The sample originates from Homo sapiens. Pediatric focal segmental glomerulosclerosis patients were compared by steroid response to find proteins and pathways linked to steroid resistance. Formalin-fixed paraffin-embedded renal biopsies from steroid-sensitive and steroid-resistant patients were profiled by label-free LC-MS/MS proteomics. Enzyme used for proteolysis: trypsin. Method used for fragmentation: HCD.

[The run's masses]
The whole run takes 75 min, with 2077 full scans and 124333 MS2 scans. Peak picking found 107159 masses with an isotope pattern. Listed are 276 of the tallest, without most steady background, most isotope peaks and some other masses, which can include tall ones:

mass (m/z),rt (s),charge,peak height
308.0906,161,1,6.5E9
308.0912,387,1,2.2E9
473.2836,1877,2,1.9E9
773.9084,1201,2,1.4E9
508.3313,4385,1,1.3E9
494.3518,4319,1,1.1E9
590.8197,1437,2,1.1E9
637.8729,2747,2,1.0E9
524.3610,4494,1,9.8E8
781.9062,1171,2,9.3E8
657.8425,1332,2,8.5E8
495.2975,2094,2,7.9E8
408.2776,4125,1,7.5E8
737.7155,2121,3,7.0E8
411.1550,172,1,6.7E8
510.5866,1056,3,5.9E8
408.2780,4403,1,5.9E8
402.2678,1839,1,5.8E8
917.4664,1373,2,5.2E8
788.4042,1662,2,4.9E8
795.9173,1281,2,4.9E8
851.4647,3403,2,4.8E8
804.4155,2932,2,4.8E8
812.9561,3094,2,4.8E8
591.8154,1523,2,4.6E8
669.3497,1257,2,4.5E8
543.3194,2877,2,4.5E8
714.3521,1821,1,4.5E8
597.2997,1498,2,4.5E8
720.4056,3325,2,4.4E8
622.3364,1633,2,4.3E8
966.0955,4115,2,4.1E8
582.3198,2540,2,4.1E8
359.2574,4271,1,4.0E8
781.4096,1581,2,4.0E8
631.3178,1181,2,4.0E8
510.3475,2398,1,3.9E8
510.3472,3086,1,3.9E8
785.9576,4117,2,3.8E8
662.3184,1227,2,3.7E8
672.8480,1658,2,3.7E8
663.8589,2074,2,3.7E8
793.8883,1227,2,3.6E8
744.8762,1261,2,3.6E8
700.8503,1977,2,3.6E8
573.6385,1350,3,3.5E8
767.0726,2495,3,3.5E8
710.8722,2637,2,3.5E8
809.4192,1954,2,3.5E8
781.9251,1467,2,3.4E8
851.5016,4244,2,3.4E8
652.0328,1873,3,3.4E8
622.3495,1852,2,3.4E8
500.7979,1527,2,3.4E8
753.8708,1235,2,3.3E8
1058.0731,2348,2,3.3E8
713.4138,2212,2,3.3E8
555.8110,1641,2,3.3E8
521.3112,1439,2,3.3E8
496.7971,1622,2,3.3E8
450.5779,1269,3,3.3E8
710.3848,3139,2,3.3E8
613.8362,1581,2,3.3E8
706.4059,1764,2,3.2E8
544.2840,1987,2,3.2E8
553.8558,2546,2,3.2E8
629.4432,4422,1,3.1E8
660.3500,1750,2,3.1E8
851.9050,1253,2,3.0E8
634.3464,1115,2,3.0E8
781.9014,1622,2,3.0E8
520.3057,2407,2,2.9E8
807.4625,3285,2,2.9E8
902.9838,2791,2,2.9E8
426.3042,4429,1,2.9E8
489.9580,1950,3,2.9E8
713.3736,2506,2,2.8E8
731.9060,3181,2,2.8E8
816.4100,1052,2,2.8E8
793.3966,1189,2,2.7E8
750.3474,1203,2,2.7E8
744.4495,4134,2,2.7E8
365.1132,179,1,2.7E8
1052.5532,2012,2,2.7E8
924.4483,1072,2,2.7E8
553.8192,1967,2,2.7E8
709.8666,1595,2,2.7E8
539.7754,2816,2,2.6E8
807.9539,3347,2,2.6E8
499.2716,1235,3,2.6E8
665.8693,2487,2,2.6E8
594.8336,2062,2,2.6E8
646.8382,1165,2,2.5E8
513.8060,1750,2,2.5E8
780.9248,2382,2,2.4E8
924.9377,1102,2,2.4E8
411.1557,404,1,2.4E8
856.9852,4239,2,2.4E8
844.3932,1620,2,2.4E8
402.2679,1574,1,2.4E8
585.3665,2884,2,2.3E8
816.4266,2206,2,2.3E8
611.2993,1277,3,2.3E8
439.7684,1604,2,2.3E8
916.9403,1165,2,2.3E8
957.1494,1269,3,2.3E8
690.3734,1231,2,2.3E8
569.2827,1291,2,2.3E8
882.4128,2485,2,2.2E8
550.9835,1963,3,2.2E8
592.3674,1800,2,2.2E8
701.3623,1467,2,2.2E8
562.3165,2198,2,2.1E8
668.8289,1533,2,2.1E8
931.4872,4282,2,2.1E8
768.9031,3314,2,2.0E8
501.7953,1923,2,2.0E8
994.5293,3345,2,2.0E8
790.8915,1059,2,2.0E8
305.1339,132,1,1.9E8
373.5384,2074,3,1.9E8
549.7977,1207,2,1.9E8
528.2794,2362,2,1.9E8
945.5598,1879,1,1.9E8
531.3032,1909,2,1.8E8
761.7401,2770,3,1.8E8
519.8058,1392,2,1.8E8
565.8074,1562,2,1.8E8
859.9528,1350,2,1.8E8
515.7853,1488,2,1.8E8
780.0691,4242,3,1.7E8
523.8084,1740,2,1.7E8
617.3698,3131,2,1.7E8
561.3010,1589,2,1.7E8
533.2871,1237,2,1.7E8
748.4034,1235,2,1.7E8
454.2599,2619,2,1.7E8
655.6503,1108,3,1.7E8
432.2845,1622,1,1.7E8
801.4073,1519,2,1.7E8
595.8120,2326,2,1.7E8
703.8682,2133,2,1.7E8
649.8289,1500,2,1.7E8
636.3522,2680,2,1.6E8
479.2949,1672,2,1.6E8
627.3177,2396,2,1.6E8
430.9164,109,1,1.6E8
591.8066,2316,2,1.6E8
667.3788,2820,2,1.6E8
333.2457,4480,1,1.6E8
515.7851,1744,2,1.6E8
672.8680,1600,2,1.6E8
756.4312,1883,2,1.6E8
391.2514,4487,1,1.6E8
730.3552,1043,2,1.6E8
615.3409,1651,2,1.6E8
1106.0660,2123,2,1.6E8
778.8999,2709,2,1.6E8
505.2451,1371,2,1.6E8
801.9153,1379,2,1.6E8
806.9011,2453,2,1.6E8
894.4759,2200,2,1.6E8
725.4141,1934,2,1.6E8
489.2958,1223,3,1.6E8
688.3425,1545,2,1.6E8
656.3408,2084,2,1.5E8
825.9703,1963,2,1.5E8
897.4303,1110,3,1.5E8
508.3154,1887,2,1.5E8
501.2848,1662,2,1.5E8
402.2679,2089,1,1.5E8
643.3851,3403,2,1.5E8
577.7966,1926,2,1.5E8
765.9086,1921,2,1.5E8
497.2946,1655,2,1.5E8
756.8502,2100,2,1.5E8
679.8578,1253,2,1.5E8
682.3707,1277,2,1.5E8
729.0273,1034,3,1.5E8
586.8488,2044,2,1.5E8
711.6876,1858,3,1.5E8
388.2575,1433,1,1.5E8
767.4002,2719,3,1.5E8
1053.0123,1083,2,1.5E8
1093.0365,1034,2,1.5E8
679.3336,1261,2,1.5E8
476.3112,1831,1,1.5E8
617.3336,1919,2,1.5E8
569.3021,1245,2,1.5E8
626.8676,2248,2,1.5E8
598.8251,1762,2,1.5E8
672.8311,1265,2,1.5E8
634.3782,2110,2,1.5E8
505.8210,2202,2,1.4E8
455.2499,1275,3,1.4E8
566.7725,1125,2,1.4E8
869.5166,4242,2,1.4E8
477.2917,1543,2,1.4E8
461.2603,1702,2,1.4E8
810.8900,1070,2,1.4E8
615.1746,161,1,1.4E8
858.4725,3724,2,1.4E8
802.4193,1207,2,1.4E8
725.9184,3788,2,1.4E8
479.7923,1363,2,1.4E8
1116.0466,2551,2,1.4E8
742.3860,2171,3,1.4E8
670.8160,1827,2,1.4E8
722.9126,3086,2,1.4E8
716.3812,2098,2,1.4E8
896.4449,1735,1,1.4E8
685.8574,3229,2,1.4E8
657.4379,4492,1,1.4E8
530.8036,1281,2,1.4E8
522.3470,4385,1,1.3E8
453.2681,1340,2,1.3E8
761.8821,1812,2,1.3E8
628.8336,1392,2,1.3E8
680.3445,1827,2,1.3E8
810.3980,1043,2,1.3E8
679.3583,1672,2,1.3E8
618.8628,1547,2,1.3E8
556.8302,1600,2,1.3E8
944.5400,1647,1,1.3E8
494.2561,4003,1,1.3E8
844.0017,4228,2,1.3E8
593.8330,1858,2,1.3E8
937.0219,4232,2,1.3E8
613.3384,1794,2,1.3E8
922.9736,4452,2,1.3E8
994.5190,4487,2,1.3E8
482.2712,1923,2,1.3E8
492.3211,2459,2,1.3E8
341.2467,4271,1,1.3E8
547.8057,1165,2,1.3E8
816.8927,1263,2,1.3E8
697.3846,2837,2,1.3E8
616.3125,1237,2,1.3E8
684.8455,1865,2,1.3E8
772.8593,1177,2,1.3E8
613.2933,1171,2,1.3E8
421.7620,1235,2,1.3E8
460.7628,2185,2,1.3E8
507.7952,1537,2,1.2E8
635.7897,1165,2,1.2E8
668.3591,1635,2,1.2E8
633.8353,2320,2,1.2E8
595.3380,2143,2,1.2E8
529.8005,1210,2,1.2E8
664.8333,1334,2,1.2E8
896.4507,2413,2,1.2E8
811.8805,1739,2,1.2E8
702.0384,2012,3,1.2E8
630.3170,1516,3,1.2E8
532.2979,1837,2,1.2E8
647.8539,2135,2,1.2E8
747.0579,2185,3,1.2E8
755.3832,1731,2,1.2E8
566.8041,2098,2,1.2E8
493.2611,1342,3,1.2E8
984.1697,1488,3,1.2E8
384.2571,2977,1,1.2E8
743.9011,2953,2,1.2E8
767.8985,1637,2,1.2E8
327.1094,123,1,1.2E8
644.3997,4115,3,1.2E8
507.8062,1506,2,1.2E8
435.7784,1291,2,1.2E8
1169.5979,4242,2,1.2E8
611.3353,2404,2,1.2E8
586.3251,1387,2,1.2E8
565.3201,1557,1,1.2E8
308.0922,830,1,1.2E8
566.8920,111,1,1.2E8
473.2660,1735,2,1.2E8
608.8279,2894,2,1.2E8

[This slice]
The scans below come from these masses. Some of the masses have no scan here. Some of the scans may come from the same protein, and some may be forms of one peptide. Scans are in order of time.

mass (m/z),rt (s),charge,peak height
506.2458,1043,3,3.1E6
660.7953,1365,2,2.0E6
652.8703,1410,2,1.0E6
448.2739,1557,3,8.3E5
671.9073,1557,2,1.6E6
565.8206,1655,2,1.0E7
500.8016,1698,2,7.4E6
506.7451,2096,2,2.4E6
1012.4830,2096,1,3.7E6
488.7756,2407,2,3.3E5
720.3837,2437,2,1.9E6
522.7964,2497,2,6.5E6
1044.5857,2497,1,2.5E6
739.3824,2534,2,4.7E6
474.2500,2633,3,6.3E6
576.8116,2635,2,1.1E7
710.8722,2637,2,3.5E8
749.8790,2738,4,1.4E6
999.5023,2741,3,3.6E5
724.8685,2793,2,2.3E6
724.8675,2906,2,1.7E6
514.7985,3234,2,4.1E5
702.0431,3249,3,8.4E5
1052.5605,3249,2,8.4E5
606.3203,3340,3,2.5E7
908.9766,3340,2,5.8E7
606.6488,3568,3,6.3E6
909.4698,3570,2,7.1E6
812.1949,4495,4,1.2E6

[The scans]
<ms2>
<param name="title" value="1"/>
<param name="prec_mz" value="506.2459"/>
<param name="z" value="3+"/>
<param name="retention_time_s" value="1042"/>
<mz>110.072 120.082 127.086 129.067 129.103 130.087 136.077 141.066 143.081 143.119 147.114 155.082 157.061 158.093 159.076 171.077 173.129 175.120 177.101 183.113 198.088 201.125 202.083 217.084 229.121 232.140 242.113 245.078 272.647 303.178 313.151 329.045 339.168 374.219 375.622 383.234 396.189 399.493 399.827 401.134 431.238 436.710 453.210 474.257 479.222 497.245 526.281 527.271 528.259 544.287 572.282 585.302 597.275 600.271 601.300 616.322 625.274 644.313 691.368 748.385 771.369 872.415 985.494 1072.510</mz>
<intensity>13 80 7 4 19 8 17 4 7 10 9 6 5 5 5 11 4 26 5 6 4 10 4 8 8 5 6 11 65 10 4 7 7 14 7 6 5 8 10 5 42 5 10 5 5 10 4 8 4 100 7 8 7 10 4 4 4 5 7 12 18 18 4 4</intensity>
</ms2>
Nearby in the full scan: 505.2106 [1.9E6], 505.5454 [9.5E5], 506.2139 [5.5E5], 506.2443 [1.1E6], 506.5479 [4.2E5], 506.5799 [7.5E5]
Proposed peptides:
#1 IDESSLTGESDHVK (prob. 99%)
From: Plasma membrane calcium-transporting ATPase 1 (ATP2B1, P20020) (or a close relative)
Ions assigned: 147.11 = y1, 585.30 = y5, 771.37 = y7, 872.42 = y8, 436.71 = y8++, 985.49 = y9, 229.12 = b2, 129.10 = y1-H2O, 130.09 = y1-NH3, 528.26 = y10-NH3++, 201.13 = a2, 110.07 = Imm-H

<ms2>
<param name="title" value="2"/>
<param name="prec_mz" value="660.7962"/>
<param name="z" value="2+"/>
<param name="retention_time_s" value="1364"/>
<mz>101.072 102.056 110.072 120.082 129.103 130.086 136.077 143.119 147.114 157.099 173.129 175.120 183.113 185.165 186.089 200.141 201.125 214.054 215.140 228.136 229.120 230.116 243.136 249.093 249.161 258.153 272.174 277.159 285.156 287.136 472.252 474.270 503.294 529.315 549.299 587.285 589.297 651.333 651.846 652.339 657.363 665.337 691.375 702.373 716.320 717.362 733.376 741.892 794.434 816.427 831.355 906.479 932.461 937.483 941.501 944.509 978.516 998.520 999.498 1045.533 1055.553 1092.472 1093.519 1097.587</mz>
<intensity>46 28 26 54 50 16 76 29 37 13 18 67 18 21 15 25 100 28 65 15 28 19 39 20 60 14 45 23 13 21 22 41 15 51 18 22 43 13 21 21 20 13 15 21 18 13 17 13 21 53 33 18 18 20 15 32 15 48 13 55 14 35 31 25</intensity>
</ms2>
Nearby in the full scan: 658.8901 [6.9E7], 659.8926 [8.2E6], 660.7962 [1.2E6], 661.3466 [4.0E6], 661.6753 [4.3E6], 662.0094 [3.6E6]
Proposed peptides:
#1 DLGGFDEDAEPR (prob. 99%)
From: 45 kDa calcium-binding protein (SDF4, Q9BRK5)
Ions assigned: 175.12 = y1, 272.17 = y2, 472.25 = y4, 587.29 = y5, 716.32 = y6, 831.36 = y7, 1092.47 = y10, 229.12 = b2, 201.13 = a2, 228.14 = int. LGG, 102.06 = Imm-E, 120.08 = Imm-F
Another precursor seems to contribute: LEEETGQVVGFHQPGSIR (3+, m/z 661.68): 243.14 = b2, 529.32 = y5, 794.43 = y7, 941.50 = y8, 998.52 = y9, 1097.59 = y10

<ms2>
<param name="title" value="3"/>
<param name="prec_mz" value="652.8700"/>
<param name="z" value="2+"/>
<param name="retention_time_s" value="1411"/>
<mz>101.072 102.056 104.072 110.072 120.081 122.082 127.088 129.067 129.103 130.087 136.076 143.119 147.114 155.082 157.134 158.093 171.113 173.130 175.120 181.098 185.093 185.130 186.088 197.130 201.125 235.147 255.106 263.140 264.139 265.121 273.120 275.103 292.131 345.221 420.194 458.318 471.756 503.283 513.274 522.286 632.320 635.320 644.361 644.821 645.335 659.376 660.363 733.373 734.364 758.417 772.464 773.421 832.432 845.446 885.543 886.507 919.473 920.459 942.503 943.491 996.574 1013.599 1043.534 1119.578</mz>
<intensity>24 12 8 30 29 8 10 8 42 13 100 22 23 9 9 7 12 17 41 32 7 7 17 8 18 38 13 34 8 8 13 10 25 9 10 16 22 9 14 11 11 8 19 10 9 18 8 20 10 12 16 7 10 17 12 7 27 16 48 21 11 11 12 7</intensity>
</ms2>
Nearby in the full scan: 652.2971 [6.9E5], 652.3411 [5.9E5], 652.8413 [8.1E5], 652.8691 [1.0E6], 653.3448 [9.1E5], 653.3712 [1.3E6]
Proposed peptides:
#1 YQQLIK[Formyl]ENLK (prob. 90%)
From: Methylmalonate-semialdehyde/malonate-semialdehyde dehydrogenase [acylating], mitochondrial (ALDH6A1, Q02252)
Ions assigned: 147.11 = y1, 503.28 = y4, 659.38 = y5, 772.46 = y6, 885.54 = y7, 1013.60 = y8, 292.13 = b2, 420.19 = b3, 129.10 = y1-H2O, 130.09 = y1-NH3, 996.57 = y8-NH3, 275.10 = b2-NH3, 264.14 = a2, 644.36 = precursor-NH3++, 101.07 = Imm-Q, 102.06 = Imm-E, 136.08 = Imm-Y

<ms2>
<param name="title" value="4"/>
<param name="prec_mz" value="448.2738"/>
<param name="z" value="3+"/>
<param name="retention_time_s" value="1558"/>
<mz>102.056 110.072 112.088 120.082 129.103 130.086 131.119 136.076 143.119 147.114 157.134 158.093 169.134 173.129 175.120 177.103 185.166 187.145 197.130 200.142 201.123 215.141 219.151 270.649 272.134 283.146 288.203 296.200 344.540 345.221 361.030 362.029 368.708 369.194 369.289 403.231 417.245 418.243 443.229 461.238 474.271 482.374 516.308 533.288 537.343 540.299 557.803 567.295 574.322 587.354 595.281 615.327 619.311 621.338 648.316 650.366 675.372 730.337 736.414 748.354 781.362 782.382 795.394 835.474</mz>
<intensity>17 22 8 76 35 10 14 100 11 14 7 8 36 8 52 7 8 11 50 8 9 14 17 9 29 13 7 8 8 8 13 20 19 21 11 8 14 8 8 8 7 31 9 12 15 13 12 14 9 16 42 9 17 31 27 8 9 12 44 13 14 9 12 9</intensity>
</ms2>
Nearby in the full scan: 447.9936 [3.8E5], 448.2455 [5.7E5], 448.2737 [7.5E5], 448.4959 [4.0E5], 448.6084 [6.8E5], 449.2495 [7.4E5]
Proposed peptides:
#1 EIAKLITLEQGK (prob. 90%)
From: Methylmalonate-semialdehyde/malonate-semialdehyde dehydrogenase [acylating], mitochondrial (ALDH6A1, Q02252)
Ions assigned: 147.11 = y1, 461.24 = y4, 574.32 = y5, 675.37 = y6, 129.10 = y1-H2O, 130.09 = y1-NH3, 443.23 = y4-H2O, 537.34 = b5-H2O, 102.06 = a1, 215.14 = a2

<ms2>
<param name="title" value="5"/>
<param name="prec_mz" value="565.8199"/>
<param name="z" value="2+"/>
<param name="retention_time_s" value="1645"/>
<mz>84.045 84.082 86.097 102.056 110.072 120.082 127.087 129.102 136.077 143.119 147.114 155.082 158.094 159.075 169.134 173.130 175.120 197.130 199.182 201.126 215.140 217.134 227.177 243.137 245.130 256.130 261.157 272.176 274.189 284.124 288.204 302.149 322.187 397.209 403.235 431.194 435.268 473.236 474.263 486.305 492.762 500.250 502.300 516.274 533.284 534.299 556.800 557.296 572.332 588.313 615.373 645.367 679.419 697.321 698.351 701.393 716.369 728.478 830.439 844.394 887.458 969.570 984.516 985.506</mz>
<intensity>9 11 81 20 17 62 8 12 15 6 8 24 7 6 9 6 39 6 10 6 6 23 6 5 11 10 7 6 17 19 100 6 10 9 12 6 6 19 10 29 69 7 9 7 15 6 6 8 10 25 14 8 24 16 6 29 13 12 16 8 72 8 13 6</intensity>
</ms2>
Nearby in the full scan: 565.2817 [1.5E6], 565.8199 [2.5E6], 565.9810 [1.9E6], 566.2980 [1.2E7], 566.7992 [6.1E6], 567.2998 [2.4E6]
Proposed peptides:
#1 PGTM[Oxidation]LLVEVR (prob. 95%)
From: Aminomethyltransferase, mitochondrial (AMT, P48728)
Ions assigned: 175.12 = y1, 274.19 = y2, 403.24 = y3, 502.30 = y4, 728.48 = y6, 155.08 = b2, 256.13 = b3, 158.09 = y1-NH3, 127.09 = a2, 84.05 = Imm-E-H2O, 86.10 = Imm-L/I, 102.06 = Imm-E

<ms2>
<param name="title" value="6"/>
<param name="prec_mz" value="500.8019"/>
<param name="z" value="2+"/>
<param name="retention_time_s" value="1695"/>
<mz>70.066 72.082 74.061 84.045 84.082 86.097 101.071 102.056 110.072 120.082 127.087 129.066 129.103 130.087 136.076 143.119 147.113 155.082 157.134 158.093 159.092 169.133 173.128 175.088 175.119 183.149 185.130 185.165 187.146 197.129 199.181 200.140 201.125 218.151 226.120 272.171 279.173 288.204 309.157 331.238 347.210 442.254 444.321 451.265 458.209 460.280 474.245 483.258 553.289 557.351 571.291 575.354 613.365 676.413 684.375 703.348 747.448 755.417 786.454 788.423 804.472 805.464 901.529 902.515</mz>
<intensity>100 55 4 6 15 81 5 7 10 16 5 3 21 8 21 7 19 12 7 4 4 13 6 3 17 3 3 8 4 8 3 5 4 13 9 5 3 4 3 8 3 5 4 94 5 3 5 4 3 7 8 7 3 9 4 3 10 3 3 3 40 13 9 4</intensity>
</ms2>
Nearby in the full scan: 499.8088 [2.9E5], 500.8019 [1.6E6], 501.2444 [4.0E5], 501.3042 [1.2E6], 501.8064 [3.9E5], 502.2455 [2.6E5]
Proposed peptides:
#1 VPGATMLLAK (prob. 99%)
From: Methylmalonate-semialdehyde/malonate-semialdehyde dehydrogenase [acylating], mitochondrial (ALDH6A1, Q02252)
Ions assigned: 147.11 = y1, 218.15 = y2, 331.24 = y3, 444.32 = y4, 575.35 = y5, 676.41 = y6, 747.45 = y7, 804.47 = y8, 901.53 = y9, 451.27 = y9++, 197.13 = b2, 129.10 = y1-H2O, 130.09 = y1-NH3, 200.14 = y2-H2O, 201.13 = y2-NH3, 786.45 = y8-H2O, 442.25 = y9-H2O++, 169.13 = a2, 101.07 = int. GA-CO, 127.09 = int. PG-CO, 129.07 = int. GA, 155.08 = int. PG, 157.13 = int. LA-CO, 185.13 = int. LA, 226.12 = int. PGA, 458.21 = int. PGATM, 571.29 = int. PGATML, 70.07 = Imm-P, 72.08 = Imm-V, 74.06 = Imm-T, 84.08 = Imm-K-NH3, 86.10 = Imm-L/I

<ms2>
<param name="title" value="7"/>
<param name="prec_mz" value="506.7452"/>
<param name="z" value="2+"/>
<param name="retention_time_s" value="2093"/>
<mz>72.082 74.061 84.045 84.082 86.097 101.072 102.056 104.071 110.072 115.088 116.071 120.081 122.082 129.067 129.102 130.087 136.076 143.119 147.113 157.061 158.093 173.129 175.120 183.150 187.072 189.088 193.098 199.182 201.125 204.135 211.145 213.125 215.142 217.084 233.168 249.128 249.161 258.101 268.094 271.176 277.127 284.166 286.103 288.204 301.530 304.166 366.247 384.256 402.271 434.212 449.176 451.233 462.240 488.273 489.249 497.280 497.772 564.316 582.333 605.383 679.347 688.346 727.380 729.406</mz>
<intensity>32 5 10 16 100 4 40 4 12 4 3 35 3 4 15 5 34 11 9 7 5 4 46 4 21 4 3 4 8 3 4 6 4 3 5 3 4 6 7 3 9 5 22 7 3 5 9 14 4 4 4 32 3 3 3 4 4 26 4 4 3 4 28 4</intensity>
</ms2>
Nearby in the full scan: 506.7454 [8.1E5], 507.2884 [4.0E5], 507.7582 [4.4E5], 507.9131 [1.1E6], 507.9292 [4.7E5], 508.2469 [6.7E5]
Proposed peptides:
#1 [Formyl]-AGEYIFER (prob. 85%)
From: Methylmalonate-semialdehyde/malonate-semialdehyde dehydrogenase [acylating], mitochondrial (ALDH6A1, Q02252)
Ions assigned: 175.12 = y1, 304.17 = y2, 451.23 = y3, 564.32 = y4, 727.38 = y5, 157.06 = b2, 286.10 = b3, 449.18 = b4, 158.09 = y1-NH3, 268.09 = b3-H2O, 129.07 = a2, 187.07 = int. GE, 84.05 = Imm-E-H2O, 86.10 = Imm-L/I, 102.06 = Imm-E, 120.08 = Imm-F, 136.08 = Imm-Y

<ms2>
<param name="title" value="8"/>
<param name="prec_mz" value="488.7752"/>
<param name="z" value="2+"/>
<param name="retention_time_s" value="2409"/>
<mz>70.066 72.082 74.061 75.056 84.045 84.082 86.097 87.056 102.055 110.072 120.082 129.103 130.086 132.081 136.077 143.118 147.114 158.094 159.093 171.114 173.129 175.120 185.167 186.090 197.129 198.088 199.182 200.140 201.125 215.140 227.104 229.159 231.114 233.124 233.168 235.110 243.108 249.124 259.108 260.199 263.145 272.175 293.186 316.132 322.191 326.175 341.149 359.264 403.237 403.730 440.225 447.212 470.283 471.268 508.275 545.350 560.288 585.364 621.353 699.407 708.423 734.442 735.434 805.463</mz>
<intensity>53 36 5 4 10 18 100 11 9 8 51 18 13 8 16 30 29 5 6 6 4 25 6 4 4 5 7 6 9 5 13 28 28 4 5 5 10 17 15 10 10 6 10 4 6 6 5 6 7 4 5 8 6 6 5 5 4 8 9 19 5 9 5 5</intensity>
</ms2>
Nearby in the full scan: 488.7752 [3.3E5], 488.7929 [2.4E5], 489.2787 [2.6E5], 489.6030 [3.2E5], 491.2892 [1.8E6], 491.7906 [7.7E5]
Proposed peptides:
#1 [Carbamidomethyl]-GQILWFR (prob. 70%)
From: Plasma membrane calcium-transporting ATPase 1 (ATP2B1, P20020) (or a close relative), if the peptide is right
Ions assigned: 175.12 = y1, 322.19 = y2, 508.28 = y3, 621.35 = y4, 734.44 = y5, 243.11 = b2, 158.09 = y1-NH3, 87.06 = a1, 84.05 = Imm-Q-NH3, 86.10 = Imm-L/I, 120.08 = Imm-F, 159.09 = Imm-W

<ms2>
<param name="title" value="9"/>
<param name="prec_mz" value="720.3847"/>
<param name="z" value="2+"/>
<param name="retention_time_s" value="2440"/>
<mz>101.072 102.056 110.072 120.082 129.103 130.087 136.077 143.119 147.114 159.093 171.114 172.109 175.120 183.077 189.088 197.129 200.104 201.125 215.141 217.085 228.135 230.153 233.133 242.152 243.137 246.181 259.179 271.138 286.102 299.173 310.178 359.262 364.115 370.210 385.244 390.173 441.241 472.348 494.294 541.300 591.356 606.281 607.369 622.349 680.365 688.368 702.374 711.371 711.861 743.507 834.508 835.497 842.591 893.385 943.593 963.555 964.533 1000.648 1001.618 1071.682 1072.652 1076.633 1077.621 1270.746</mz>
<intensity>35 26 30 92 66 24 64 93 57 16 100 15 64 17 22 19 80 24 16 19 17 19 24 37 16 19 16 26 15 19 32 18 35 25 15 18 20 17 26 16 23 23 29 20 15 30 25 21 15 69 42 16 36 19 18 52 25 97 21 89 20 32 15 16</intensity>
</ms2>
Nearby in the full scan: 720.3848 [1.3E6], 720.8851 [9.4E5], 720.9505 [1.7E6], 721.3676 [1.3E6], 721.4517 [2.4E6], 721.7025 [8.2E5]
Proposed peptides:
#1 SEM[Oxidation]LEIVQAIYK (prob. 99%)
From: Hippocalcin-like protein 1 (HPCAL1, P37235)
Ions assigned: 147.11 = y1, 310.18 = y2, 494.29 = y4, 622.35 = y5, 834.51 = y7, 963.56 = y8, 1076.63 = y9, 217.09 = b2, 364.12 = b3, 129.10 = y1-H2O, 130.09 = y1-NH3, 189.09 = a2, 711.37 = precursor-H2O++, 711.86 = precursor-NH3++, 299.17 = int. VQA, 101.07 = Imm-Q, 102.06 = Imm-E, 136.08 = Imm-Y
Another precursor seems to contribute: AVAQAGTVGTLLIVK (2+, m/z 720.95): 171.11 = b2, 242.15 = b3, 246.18 = y2, 359.26 = y3, 370.21 = b4, 472.35 = y4, 743.51 = y7, 1071.68 = y11

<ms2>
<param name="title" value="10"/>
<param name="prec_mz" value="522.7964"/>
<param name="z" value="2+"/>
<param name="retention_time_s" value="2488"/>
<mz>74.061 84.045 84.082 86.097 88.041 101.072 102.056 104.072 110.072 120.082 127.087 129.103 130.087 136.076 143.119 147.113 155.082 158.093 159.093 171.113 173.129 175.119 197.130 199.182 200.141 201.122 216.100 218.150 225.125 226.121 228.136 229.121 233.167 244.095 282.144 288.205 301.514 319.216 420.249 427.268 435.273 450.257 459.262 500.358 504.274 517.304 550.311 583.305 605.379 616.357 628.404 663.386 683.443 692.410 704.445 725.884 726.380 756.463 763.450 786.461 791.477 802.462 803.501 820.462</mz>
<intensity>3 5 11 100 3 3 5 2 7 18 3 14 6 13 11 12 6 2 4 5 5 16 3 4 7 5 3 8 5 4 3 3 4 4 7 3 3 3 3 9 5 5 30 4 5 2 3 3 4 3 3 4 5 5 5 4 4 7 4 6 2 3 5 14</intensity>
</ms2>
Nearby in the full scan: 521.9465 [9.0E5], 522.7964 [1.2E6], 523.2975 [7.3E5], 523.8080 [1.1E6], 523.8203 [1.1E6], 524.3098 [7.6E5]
Proposed peptides:
#1 [Formyl]-VPGATM[Oxidation]LLAK (prob. 85%)
From: Methylmalonate-semialdehyde/malonate-semialdehyde dehydrogenase [acylating], mitochondrial (ALDH6A1, Q02252)
Ions assigned: 147.11 = y1, 218.15 = y2, 692.41 = y6, 763.45 = y7, 820.46 = y8, 459.26 = y9++, 225.13 = b2, 282.14 = b3, 129.10 = y1-H2O, 130.09 = y1-NH3, 200.14 = y2-H2O, 201.12 = y2-NH3, 628.40 = y6-CH4SO, 756.46 = y8-CH4SO, 802.46 = y8-H2O, 450.26 = y9-H2O++, 197.13 = a2, 127.09 = int. PG-CO, 155.08 = int. PG, 226.12 = int. PGA, 74.06 = Imm-T, 84.08 = Imm-K-NH3, 86.10 = Imm-L/I

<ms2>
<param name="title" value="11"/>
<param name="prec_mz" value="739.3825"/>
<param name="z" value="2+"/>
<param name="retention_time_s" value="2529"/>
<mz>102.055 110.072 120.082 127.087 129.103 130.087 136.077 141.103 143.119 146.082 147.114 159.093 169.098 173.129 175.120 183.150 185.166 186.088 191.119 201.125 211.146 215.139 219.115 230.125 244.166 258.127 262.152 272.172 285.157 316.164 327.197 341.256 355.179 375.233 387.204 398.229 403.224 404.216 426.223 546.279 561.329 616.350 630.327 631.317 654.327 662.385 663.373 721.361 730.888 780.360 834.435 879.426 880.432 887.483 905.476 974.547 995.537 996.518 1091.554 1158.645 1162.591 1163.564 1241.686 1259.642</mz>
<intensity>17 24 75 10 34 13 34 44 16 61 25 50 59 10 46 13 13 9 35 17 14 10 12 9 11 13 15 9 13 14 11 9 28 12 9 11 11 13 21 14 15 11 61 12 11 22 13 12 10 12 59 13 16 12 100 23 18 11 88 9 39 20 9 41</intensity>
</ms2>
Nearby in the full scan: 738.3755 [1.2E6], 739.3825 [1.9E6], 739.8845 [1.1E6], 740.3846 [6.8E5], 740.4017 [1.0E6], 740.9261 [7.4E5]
Proposed peptides:
#1 AFPAWAD[Carbamidomethyl]TSVLSR (prob. 90%)
From: Methylmalonate-semialdehyde/malonate-semialdehyde dehydrogenase [acylating], mitochondrial (ALDH6A1, Q02252)
Ions assigned: 175.12 = y1, 262.15 = y2, 375.23 = y3, 561.33 = y5, 662.39 = y6, 834.44 = y7, 905.48 = y8, 1091.55 = y9, 546.28 = y9++, 1162.59 = y10, 1259.64 = y11, 630.33 = y11++, 219.12 = b2, 316.16 = b3, 387.20 = b4, 191.12 = a2, 141.10 = int. PA-CO, 169.10 = int. PA, 173.13 = int. LS-CO, 201.13 = int. LS, 258.13 = int. AW, 355.18 = int. PAW, 120.08 = Imm-F, 159.09 = Imm-W

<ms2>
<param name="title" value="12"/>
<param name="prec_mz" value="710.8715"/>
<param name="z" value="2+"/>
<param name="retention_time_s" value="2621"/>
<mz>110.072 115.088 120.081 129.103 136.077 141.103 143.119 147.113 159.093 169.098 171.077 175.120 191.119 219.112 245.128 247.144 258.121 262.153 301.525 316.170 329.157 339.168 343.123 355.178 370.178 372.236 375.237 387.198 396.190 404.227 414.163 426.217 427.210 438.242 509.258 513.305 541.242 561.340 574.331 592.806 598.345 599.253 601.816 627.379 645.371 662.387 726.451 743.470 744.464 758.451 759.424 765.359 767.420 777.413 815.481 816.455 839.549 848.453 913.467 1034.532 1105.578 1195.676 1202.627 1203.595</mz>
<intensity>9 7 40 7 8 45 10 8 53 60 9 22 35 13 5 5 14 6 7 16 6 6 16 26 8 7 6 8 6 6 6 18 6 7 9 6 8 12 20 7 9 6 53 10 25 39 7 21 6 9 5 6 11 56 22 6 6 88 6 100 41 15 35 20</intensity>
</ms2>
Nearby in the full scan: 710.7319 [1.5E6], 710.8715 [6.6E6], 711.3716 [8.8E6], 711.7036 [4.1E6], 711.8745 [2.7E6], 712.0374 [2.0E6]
Against scan 11, this peptide measures about 57.02 Da lighter. Shared peaks include scan 11's b2, b3, y1, y2, y3, y5 and y6. Shifted by that mass: scan 11's y7 to 777.41, y8 to 848.45, y9 to 1034.53, y10 to 1105.58, y11 to 1202.63.
Proposed peptides:
#1 AFPAWADTSVLSR (prob. 99%)
From: Methylmalonate-semialdehyde/malonate-semialdehyde dehydrogenase [acylating], mitochondrial (ALDH6A1, Q02252)
Ions assigned: 175.12 = y1, 262.15 = y2, 375.24 = y3, 561.34 = y5, 662.39 = y6, 777.41 = y7, 848.45 = y8, 1034.53 = y9, 1105.58 = y10, 1202.63 = y11, 601.82 = y11++, 219.11 = b2, 316.17 = b3, 245.13 = y2-NH3, 645.37 = y6-NH3, 509.26 = y9-NH3++, 592.81 = y11-H2O++, 191.12 = a2, 141.10 = int. PA-CO, 169.10 = int. PA, 355.18 = int. PAW, 426.22 = int. PAWA, 541.24 = int. PAWAD, 120.08 = Imm-F, 159.09 = Imm-W

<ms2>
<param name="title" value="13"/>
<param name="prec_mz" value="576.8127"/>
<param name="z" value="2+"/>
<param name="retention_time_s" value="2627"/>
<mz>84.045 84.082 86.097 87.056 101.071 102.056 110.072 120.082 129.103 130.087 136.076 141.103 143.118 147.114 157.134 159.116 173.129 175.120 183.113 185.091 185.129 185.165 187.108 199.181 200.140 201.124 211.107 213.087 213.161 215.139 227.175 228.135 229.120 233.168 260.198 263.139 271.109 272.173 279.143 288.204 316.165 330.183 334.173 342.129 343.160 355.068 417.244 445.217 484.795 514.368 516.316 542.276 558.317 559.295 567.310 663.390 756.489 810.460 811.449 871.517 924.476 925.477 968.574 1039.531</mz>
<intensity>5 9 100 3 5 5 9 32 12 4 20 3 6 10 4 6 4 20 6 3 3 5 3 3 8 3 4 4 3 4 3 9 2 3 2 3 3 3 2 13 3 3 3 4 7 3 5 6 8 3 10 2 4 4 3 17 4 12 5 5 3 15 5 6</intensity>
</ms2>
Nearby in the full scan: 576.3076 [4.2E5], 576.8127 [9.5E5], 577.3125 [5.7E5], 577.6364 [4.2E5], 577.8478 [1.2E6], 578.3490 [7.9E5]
Proposed peptides:
#1 LNDFFVEIR (prob. 99%)
From: UDP-glucuronosyltransferase 2A3 (UGT2A3, Q6UWM9)
Ions assigned: 175.12 = y1, 288.20 = y2, 417.24 = y3, 516.32 = y4, 663.39 = y5, 810.46 = y6, 925.48 = y7, 1039.53 = y8, 228.14 = b2, 343.16 = b3, 211.11 = b2-NH3, 200.14 = a2, 201.12 = int. VE-CO, 229.12 = int. VE, 84.05 = Imm-E-H2O, 86.10 = Imm-L/I, 87.06 = Imm-N, 102.06 = Imm-E, 120.08 = Imm-F

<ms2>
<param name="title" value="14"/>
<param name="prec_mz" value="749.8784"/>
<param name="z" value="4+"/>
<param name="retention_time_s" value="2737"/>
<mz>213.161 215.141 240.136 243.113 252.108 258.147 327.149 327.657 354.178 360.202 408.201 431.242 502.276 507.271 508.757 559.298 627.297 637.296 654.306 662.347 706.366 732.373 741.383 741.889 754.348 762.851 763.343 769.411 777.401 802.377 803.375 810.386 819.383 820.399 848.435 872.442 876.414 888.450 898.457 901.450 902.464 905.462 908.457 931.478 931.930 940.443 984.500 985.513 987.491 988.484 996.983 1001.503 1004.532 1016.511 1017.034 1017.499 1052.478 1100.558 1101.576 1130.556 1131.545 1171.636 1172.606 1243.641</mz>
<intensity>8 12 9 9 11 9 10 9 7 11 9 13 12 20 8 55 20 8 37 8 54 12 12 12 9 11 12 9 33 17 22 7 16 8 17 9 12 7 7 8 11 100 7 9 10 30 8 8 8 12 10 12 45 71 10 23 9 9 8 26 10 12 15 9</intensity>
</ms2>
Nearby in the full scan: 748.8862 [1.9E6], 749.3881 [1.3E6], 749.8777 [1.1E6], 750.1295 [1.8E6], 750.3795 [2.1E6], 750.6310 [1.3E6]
Proposed peptides:
#1 NHGVVM[Oxidation]PDANKEN[Deamidated]TLNQLVGAAFGAAGQR (prob. 45%)
#2 NHGVVM[Oxidation]PDAN[Deamidated]KENTLNQLVGAAFGAAGQR (prob. 45%)
Positional isomers that this scan does not fully resolve.
From: Methylmalonate-semialdehyde/malonate-semialdehyde dehydrogenase [acylating], mitochondrial (ALDH6A1, Q02252)
Ions assigned for the leading candidate: 360.20 = y3, 431.24 = y4, 502.28 = y5, 559.30 = y6, 706.37 = y7, 777.40 = y8, 848.44 = y9, 905.46 = y10, 1004.53 = y11, 252.11 = b2, 408.20 = b4, 507.27 = b5, 654.31 = b6, 327.66 = b6++, 762.85 = b14++, 819.38 = b15++, 876.41 = b16++, 940.44 = b17++, 627.30 = b17+++, 996.98 = b18++, 810.39 = b15-H2O++, 931.93 = b17-NH3++, 213.16 = int. LV, 215.14 = int. TL, 240.14 = int. KE-H2O, 258.15 = int. KE

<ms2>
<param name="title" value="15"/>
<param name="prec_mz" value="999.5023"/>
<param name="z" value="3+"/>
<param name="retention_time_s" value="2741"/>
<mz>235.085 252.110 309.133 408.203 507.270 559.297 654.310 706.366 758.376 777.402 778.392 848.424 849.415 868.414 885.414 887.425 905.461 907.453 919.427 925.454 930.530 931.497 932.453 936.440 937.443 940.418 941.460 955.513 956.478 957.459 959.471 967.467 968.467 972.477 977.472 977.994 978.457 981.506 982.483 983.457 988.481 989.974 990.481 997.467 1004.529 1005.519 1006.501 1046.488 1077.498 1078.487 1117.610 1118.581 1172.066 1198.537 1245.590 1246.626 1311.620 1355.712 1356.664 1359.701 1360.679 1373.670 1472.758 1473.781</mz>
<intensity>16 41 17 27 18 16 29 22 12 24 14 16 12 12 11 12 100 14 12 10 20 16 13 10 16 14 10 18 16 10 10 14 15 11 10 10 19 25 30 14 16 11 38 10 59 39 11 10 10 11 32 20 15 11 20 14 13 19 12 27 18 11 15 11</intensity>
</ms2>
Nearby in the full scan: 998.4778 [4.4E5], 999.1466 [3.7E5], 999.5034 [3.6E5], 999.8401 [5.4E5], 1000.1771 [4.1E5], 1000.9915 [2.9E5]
Proposed peptides:
#1 NHGVVM[Oxidation]PDANKENTLN[Deamidated]QLVGAAFGAAGQR (prob. 45%)
#2 NHGVVM[Oxidation]PDANKENTLNQ[Deamidated]LVGAAFGAAGQR (prob. 40%)
#3 NHGVVM[Oxidation]PDANKEN[Deamidated]TLNQLVGAAFGAAGQR (prob. 10%)
#4 NHGVVM[Oxidation]PDAN[Deamidated]KENTLNQLVGAAFGAAGQR (prob. 5%)
Positional isomers that this scan does not fully resolve.
From: Methylmalonate-semialdehyde/malonate-semialdehyde dehydrogenase [acylating], mitochondrial (ALDH6A1, Q02252)
Ions assigned for the leading candidate: 559.30 = y6, 706.37 = y7, 777.40 = y8, 848.42 = y9, 905.46 = y10, 1004.53 = y11, 1117.61 = y12, 1360.68 = y14, 1473.78 = y15, 1172.07 = y23++, 1245.59 = y24++, 252.11 = b2, 309.13 = b3, 408.20 = b4, 507.27 = b5, 654.31 = b6, 940.42 = b17++, 235.09 = b2-NH3, 919.43 = b9-H2O, 988.48 = b18-NH3++

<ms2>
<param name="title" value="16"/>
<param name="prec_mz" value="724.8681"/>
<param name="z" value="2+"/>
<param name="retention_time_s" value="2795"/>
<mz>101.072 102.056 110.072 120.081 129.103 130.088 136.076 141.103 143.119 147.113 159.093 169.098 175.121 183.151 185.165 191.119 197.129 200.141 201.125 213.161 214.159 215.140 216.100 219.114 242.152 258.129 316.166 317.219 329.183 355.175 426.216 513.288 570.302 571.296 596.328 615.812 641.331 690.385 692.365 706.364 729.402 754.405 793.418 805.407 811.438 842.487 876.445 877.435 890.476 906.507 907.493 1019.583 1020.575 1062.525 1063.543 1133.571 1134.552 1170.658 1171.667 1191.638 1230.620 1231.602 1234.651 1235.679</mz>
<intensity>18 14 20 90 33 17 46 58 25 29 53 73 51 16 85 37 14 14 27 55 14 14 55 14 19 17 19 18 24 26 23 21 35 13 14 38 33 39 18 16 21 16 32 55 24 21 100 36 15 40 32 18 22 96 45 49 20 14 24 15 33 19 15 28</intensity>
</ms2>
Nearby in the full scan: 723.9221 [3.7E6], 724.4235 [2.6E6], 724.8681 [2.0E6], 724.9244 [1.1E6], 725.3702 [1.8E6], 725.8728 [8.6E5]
Proposed peptides:
#1 AFPAWADTSVLS[Formyl]R (prob. 35%)
#2 AFPAWADTS[Formyl]VLSR (prob. 30%)
#3 AFPAWADT[Formyl]SVLSR (prob. 25%)
Positional isomers that this scan does not fully resolve.
From: Methylmalonate-semialdehyde/malonate-semialdehyde dehydrogenase [acylating], mitochondrial (ALDH6A1, Q02252)
Ions assigned for the leading candidate: 175.12 = y1, 690.39 = y6, 805.41 = y7, 876.45 = y8, 1062.53 = y9, 1133.57 = y10, 1230.62 = y11, 615.81 = y11++, 219.11 = b2, 316.17 = b3, 191.12 = a2, 426.22 = int. PAWA, 120.08 = Imm-F, 159.09 = Imm-W

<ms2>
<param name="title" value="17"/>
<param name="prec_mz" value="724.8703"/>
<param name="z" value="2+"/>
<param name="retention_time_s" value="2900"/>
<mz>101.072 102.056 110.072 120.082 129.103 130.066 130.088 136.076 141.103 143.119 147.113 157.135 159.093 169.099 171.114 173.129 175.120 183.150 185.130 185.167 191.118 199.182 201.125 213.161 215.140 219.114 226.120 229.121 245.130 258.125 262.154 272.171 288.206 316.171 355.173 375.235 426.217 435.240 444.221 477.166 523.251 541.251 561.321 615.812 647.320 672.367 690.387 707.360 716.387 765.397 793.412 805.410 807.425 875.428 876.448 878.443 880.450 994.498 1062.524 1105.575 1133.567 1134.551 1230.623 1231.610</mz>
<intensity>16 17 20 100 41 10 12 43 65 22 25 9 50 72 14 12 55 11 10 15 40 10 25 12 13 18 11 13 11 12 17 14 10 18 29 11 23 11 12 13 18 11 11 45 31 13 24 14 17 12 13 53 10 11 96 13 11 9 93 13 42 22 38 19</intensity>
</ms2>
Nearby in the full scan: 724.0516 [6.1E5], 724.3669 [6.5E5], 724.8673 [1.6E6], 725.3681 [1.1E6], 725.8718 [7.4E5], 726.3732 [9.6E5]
Against scan 12, this peptide measures about 28.00 Da heavier. Shared peaks include scan 12's b2, b3, y1, y2 and y3. Shifted by that mass: scan 12's y6 to 690.39, y7 to 805.41, y8 to 876.45, y9 to 1062.52, y10 to 1133.57.
Proposed peptides:
#1 AFPAWADTS[Formyl]VLSR (prob. 50%)
#2 AFPAWADT[Formyl]SVLSR (prob. 40%)
Positional isomers that this scan does not fully resolve.
From: Methylmalonate-semialdehyde/malonate-semialdehyde dehydrogenase [acylating], mitochondrial (ALDH6A1, Q02252)
Ions assigned for the leading candidate: 175.12 = y1, 262.15 = y2, 375.24 = y3, 690.39 = y6, 805.41 = y7, 876.45 = y8, 1062.52 = y9, 1133.57 = y10, 1230.62 = y11, 615.81 = y11++, 219.11 = b2, 316.17 = b3, 245.13 = y2-NH3, 672.37 = y6-H2O, 523.25 = y9-NH3++, 191.12 = a2, 141.10 = int. PA-CO, 169.10 = int. PA, 173.13 = int. LS-CO, 185.17 = int. VL-CO, 201.13 = int. LS, 213.16 = int. VL, 258.13 = int. AW, 426.22 = int. PAWA, 120.08 = Imm-F, 159.09 = Imm-W

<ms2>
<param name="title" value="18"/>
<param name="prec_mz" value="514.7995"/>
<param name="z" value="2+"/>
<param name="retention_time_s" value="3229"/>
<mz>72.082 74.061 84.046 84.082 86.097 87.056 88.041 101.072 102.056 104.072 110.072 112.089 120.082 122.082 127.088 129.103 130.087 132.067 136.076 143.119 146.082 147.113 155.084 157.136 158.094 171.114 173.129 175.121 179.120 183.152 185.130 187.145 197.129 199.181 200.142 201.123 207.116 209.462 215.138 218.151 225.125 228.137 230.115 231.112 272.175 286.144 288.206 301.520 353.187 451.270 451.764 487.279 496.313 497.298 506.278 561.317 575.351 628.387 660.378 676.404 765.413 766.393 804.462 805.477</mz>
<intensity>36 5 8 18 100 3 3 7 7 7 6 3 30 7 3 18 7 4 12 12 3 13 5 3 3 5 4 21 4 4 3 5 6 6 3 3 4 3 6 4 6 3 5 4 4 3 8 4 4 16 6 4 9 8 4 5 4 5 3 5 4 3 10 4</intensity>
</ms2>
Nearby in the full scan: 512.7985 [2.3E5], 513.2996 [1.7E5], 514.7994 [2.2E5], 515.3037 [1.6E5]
Relative to scan 10, the neutral mass is about 15.99 Da lighter. Recurring here: scan 10's b2, y1 and y2. Shifted by that mass, divided by the ion's charge: that scan's y6 to 676.40, y8 to 804.46, y9++ to 451.27.
Proposed peptides:
#1 [Formyl]-VPGATMLLAK (prob. 90%)
From: Methylmalonate-semialdehyde/malonate-semialdehyde dehydrogenase [acylating], mitochondrial (ALDH6A1, Q02252)
Ions assigned: 147.11 = y1, 218.15 = y2, 575.35 = y5, 676.40 = y6, 804.46 = y8, 451.27 = y9++, 225.13 = b2, 353.19 = b4, 129.10 = y1-H2O, 130.09 = y1-NH3, 200.14 = y2-H2O, 201.12 = y2-NH3, 207.12 = b2-H2O, 197.13 = a2, 506.28 = precursor-NH3++, 127.09 = int. PG-CO, 155.08 = int. PG, 157.14 = int. LA-CO, 185.13 = int. LA, 230.12 = int. GAT, 72.08 = Imm-V, 74.06 = Imm-T, 84.08 = Imm-K-NH3, 86.10 = Imm-L/I

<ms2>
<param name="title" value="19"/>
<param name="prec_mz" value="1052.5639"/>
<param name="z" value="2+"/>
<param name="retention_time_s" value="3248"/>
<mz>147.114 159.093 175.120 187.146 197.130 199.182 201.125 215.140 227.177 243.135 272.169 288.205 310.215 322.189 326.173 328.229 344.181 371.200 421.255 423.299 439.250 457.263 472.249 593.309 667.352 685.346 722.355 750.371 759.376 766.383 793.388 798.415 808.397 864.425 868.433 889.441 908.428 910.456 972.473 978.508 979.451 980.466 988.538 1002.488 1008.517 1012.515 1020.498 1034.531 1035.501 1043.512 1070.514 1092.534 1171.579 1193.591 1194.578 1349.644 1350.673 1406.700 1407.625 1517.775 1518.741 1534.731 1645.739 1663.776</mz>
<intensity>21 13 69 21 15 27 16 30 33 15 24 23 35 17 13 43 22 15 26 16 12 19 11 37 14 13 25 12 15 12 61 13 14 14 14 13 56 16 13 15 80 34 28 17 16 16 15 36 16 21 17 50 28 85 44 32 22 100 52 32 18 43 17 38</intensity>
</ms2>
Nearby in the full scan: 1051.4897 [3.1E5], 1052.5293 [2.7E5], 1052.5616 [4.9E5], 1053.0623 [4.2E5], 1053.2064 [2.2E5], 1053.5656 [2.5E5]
Proposed peptides:
#1 LITLEQGK[Formyl]TLADAEGDVFR (prob. 90%)
From: Methylmalonate-semialdehyde/malonate-semialdehyde dehydrogenase [acylating], mitochondrial (ALDH6A1, Q02252)
Ions assigned: 175.12 = y1, 322.19 = y2, 421.26 = y3, 593.31 = y5, 722.36 = y6, 793.39 = y7, 908.43 = y8, 979.45 = y9, 1092.53 = y10, 1193.59 = y11, 1406.70 = y13, 1534.73 = y14, 1663.78 = y15, 227.18 = b2, 328.23 = b3, 759.38 = y14-NH3++, 310.22 = b3-H2O, 423.30 = b4-H2O, 199.18 = a2, 187.15 = int. IT-CO, 197.13 = int. IT-H2O, 215.14 = int. IT, 243.14 = int. LE, 326.17 = int. TLE-H2O, 344.18 = int. TLE

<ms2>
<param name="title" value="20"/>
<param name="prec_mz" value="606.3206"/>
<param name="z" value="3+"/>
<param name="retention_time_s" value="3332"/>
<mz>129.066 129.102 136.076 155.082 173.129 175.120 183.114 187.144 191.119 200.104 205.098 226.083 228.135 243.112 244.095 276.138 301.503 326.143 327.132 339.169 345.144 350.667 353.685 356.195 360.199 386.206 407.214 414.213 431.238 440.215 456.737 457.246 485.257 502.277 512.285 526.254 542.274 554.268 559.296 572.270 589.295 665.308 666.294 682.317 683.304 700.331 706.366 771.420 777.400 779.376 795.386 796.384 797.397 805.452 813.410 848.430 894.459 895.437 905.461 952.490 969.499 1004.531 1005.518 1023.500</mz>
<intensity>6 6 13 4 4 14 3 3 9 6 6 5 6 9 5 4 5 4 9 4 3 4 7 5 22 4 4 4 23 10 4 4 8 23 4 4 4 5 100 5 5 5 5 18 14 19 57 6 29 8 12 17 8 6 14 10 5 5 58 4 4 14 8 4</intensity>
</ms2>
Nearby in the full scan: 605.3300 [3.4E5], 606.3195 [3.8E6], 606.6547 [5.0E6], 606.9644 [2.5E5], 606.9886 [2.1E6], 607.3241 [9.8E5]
Proposed peptides:
#1 ENTLNQLVGAAFGAAGQR (prob. 99%)
From: Methylmalonate-semialdehyde/malonate-semialdehyde dehydrogenase [acylating], mitochondrial (ALDH6A1, Q02252)
Ions assigned: 175.12 = y1, 360.20 = y3, 431.24 = y4, 502.28 = y5, 559.30 = y6, 706.37 = y7, 353.69 = y7++, 777.40 = y8, 848.43 = y9, 905.46 = y10, 1004.53 = y11, 244.10 = b2, 345.14 = b3, 572.27 = b5, 700.33 = b6, 813.41 = b7, 969.50 = b9, 414.21 = y4-NH3, 542.27 = y6-NH3, 226.08 = b2-H2O, 327.13 = b3-H2O, 440.22 = b4-H2O, 682.32 = b6-H2O, 683.30 = b6-NH3, 796.38 = b7-NH3, 894.46 = b8-H2O, 952.49 = b9-NH3, 1023.50 = b10-NH3, 129.07 = int. GA, 200.10 = int. GAA, 205.10 = int. FG, 228.14 = int. LN, 243.11 = int. NQ, 356.20 = int. LNQ

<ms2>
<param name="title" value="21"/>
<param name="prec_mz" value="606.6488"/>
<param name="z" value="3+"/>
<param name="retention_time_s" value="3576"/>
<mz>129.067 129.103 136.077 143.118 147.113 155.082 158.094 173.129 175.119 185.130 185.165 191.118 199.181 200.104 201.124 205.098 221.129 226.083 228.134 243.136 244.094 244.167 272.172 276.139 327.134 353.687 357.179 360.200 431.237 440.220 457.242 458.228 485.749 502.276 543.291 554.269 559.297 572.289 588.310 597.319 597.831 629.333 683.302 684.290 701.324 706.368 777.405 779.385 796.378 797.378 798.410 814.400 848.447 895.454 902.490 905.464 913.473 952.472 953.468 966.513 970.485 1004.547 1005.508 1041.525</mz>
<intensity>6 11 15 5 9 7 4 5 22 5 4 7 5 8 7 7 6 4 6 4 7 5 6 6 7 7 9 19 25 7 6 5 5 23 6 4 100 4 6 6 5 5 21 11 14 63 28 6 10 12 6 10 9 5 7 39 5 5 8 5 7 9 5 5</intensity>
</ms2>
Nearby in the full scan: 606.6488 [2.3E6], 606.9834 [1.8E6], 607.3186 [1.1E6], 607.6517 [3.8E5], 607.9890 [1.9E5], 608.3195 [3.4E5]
Compared with scan 20, the neutral mass is about 0.98 Da heavier. The peaks in common include that scan's y5, y6, y7, y7++, y8, y9, y10 and y11. Moved by the same mass: scan 20's b6 to 701.32, b7 to 814.40, b9 to 970.49.
Proposed peptides:
#1 ENTLNQ[Deamidated]LVGAAFGAAGQR (prob. 70%)
#2 ENTLN[Deamidated]QLVGAAFGAAGQR (prob. 30%)
Positional isomers that this scan does not fully resolve.
From: Methylmalonate-semialdehyde/malonate-semialdehyde dehydrogenase [acylating], mitochondrial (ALDH6A1, Q02252)
Ions assigned for the leading candidate: 175.12 = y1, 360.20 = y3, 431.24 = y4, 502.28 = y5, 559.30 = y6, 706.37 = y7, 353.69 = y7++, 777.41 = y8, 848.45 = y9, 905.46 = y10, 1004.55 = y11, 244.09 = b2, 458.23 = b4, 701.32 = b6, 814.40 = b7, 913.47 = b8, 970.49 = b9, 1041.53 = b10, 158.09 = y1-NH3, 226.08 = b2-H2O, 327.13 = b3-H2O, 440.22 = b4-H2O, 554.27 = b5-H2O, 683.30 = b6-H2O, 684.29 = b6-NH3, 796.38 = b7-H2O, 797.38 = b7-NH3, 895.45 = b8-H2O, 952.47 = b9-H2O, 953.47 = b9-NH3, 129.07 = int. GA, 200.10 = int. GAA, 205.10 = int. FG, 228.13 = int. LN, 243.14 = int. Q[Deamidated]L, 357.18 = int. LNQ[Deamidated]

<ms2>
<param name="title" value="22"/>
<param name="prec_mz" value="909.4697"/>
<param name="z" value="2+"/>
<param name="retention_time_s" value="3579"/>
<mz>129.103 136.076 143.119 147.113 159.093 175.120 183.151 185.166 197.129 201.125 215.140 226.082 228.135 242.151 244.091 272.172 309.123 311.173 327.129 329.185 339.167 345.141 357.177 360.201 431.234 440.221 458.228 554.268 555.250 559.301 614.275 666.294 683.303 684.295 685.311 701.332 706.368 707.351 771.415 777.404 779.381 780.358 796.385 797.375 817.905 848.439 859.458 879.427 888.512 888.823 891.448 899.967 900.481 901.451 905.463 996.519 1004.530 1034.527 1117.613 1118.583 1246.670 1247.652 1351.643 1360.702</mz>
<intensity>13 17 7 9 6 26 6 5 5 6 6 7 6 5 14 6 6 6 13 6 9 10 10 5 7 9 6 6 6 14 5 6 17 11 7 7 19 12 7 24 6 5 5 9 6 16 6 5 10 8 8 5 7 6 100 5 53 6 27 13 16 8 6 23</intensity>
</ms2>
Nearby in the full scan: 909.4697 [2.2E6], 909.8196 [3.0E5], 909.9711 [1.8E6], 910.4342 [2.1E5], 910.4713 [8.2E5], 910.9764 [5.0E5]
Relative to scan 20, the neutral mass is about 0.98 Da heavier. The peaks in common include that scan's y3, y4, y6, y7, y8, y9, y10 and y11.
Proposed peptides:
#1 ENTLNQ[Deamidated]LVGAAFGAAGQR (prob. 90%)
#2 ENTLN[Deamidated]QLVGAAFGAAGQR (prob. 10%)
Positional isomers that this scan does not fully resolve.
From: Methylmalonate-semialdehyde/malonate-semialdehyde dehydrogenase [acylating], mitochondrial (ALDH6A1, Q02252)
Ions assigned for the leading candidate: 175.12 = y1, 360.20 = y3, 431.23 = y4, 559.30 = y6, 706.37 = y7, 777.40 = y8, 848.44 = y9, 905.46 = y10, 1004.53 = y11, 1117.61 = y12, 1246.67 = y13, 1360.70 = y14, 244.09 = b2, 345.14 = b3, 458.23 = b4, 226.08 = b2-H2O, 327.13 = b3-H2O, 440.22 = b4-H2O, 554.27 = b5-H2O, 555.25 = b5-NH3, 683.30 = b6-H2O, 684.30 = b6-NH3, 796.39 = b7-H2O, 797.38 = b7-NH3, 197.13 = int. TL-H2O, 215.14 = int. TL, 228.14 = int. LN, 311.17 = int. NTL-H2O, 329.19 = int. NTL, 357.18 = int. LNQ[Deamidated]

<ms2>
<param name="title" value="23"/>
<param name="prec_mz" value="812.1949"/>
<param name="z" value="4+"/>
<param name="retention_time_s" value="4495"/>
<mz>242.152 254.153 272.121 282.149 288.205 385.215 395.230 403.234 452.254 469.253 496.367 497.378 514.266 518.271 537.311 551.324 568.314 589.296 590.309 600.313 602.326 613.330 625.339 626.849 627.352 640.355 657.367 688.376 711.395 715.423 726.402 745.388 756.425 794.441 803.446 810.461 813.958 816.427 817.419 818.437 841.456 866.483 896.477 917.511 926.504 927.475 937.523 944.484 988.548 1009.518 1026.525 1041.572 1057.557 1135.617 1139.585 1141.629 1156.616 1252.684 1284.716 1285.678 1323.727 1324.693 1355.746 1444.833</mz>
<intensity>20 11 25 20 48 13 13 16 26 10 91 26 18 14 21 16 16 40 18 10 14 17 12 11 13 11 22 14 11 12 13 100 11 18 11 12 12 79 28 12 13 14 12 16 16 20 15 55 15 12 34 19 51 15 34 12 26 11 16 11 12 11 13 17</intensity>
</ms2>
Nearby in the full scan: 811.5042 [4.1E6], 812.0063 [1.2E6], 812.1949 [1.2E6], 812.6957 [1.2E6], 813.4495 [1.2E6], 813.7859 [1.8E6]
Proposed peptides:
#1 DVGLEVLDNALLALQGPTAAQVLQAGVADDLR (prob. 99%)
From: Aminomethyltransferase, mitochondrial (AMT, P48728)
Ions assigned: 288.21 = y2, 403.23 = y3, 589.30 = y5, 688.38 = y6, 745.39 = y7, 816.43 = y8, 944.48 = y9, 1057.56 = y10, 1156.62 = y11, 1284.72 = y12, 1355.75 = y13, 841.46 = y17++, 272.12 = b3, 385.22 = b4, 613.33 = b6, 726.40 = b7, 1026.53 = b10, 1139.59 = b11, 1252.68 = b12, 1323.73 = b13, 927.48 = y9-NH3, 896.48 = y18-H2O++, 988.55 = y20-H2O++, 242.15 = int. LQ, 568.31 = int. PTAAQV

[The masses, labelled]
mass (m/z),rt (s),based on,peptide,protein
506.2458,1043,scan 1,IDESSLTGESDHVK,ATP2B1 (or a close relative)
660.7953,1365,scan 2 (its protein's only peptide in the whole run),DLGGFDEDAEPR,SDF4 (rests on one peptide)
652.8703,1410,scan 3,YQQLIK[Formyl]ENLK,ALDH6A1
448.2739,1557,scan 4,EIAKLITLEQGK,ALDH6A1
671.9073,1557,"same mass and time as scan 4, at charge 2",EIAKLITLEQGK,ALDH6A1
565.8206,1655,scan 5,PGTM[Oxidation]LLVEVR,AMT
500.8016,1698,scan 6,VPGATMLLAK,ALDH6A1
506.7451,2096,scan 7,[Formyl]-AGEYIFER,ALDH6A1
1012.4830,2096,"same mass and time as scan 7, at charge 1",[Formyl]-AGEYIFER,ALDH6A1
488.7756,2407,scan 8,[Carbamidomethyl]-GQILWFR (uncertain),"ATP2B1 (or a close relative), if the peptide is right"
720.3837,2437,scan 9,SEM[Oxidation]LEIVQAIYK,HPCAL1
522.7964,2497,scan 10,[Formyl]-VPGATM[Oxidation]LLAK,ALDH6A1
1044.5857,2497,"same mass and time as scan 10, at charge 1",[Formyl]-VPGATM[Oxidation]LLAK,ALDH6A1
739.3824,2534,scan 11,AFPAWAD[Carbamidomethyl]TSVLSR,ALDH6A1
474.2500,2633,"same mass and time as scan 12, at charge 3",AFPAWADTSVLSR,ALDH6A1
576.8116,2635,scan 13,LNDFFVEIR,UGT2A3
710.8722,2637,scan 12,AFPAWADTSVLSR,ALDH6A1
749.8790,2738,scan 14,NHGVVM[Oxidation]PDANKEN[Deamidated]TLNQLVGAAFGAAGQR (site uncertain),ALDH6A1
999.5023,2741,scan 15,NHGVVM[Oxidation]PDANKENTLN[Deamidated]QLVGAAFGAAGQR (site uncertain),ALDH6A1
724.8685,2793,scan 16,AFPAWADTSVLS[Formyl]R (site uncertain),ALDH6A1
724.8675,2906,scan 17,AFPAWADTS[Formyl]VLSR (site uncertain),ALDH6A1
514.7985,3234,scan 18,[Formyl]-VPGATMLLAK,ALDH6A1
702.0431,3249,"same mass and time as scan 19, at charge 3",LITLEQGK[Formyl]TLADAEGDVFR,ALDH6A1
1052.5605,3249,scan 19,LITLEQGK[Formyl]TLADAEGDVFR,ALDH6A1
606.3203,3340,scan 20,ENTLNQLVGAAFGAAGQR,ALDH6A1
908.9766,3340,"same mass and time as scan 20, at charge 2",ENTLNQLVGAAFGAAGQR,ALDH6A1
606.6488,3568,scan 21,ENTLNQ[Deamidated]LVGAAFGAAGQR (site uncertain),ALDH6A1
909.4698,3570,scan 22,ENTLNQ[Deamidated]LVGAAFGAAGQR (site uncertain),ALDH6A1
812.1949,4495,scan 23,DVGLEVLDNALLALQGPTAAQVLQAGVADDLR,AMT

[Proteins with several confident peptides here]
- Scans 3, 4, 6, 7, 10, 11, 12, 14, 15, 16, 17, 18, 19, 20, 21 and 22: 8 peptides of Methylmalonate-semialdehyde/malonate-semialdehyde dehydrogenase [acylating], mitochondrial (ALDH6A1, Q02252). These scans cover residues 89-101, 108-140, 214-223, 265-272 and 288-316 of its 535 residues.
- Scans 5 and 23: 2 peptides of Aminomethyltransferase, mitochondrial (AMT, P48728). These scans cover residues 169-200 and 372-381 of its 403 residues.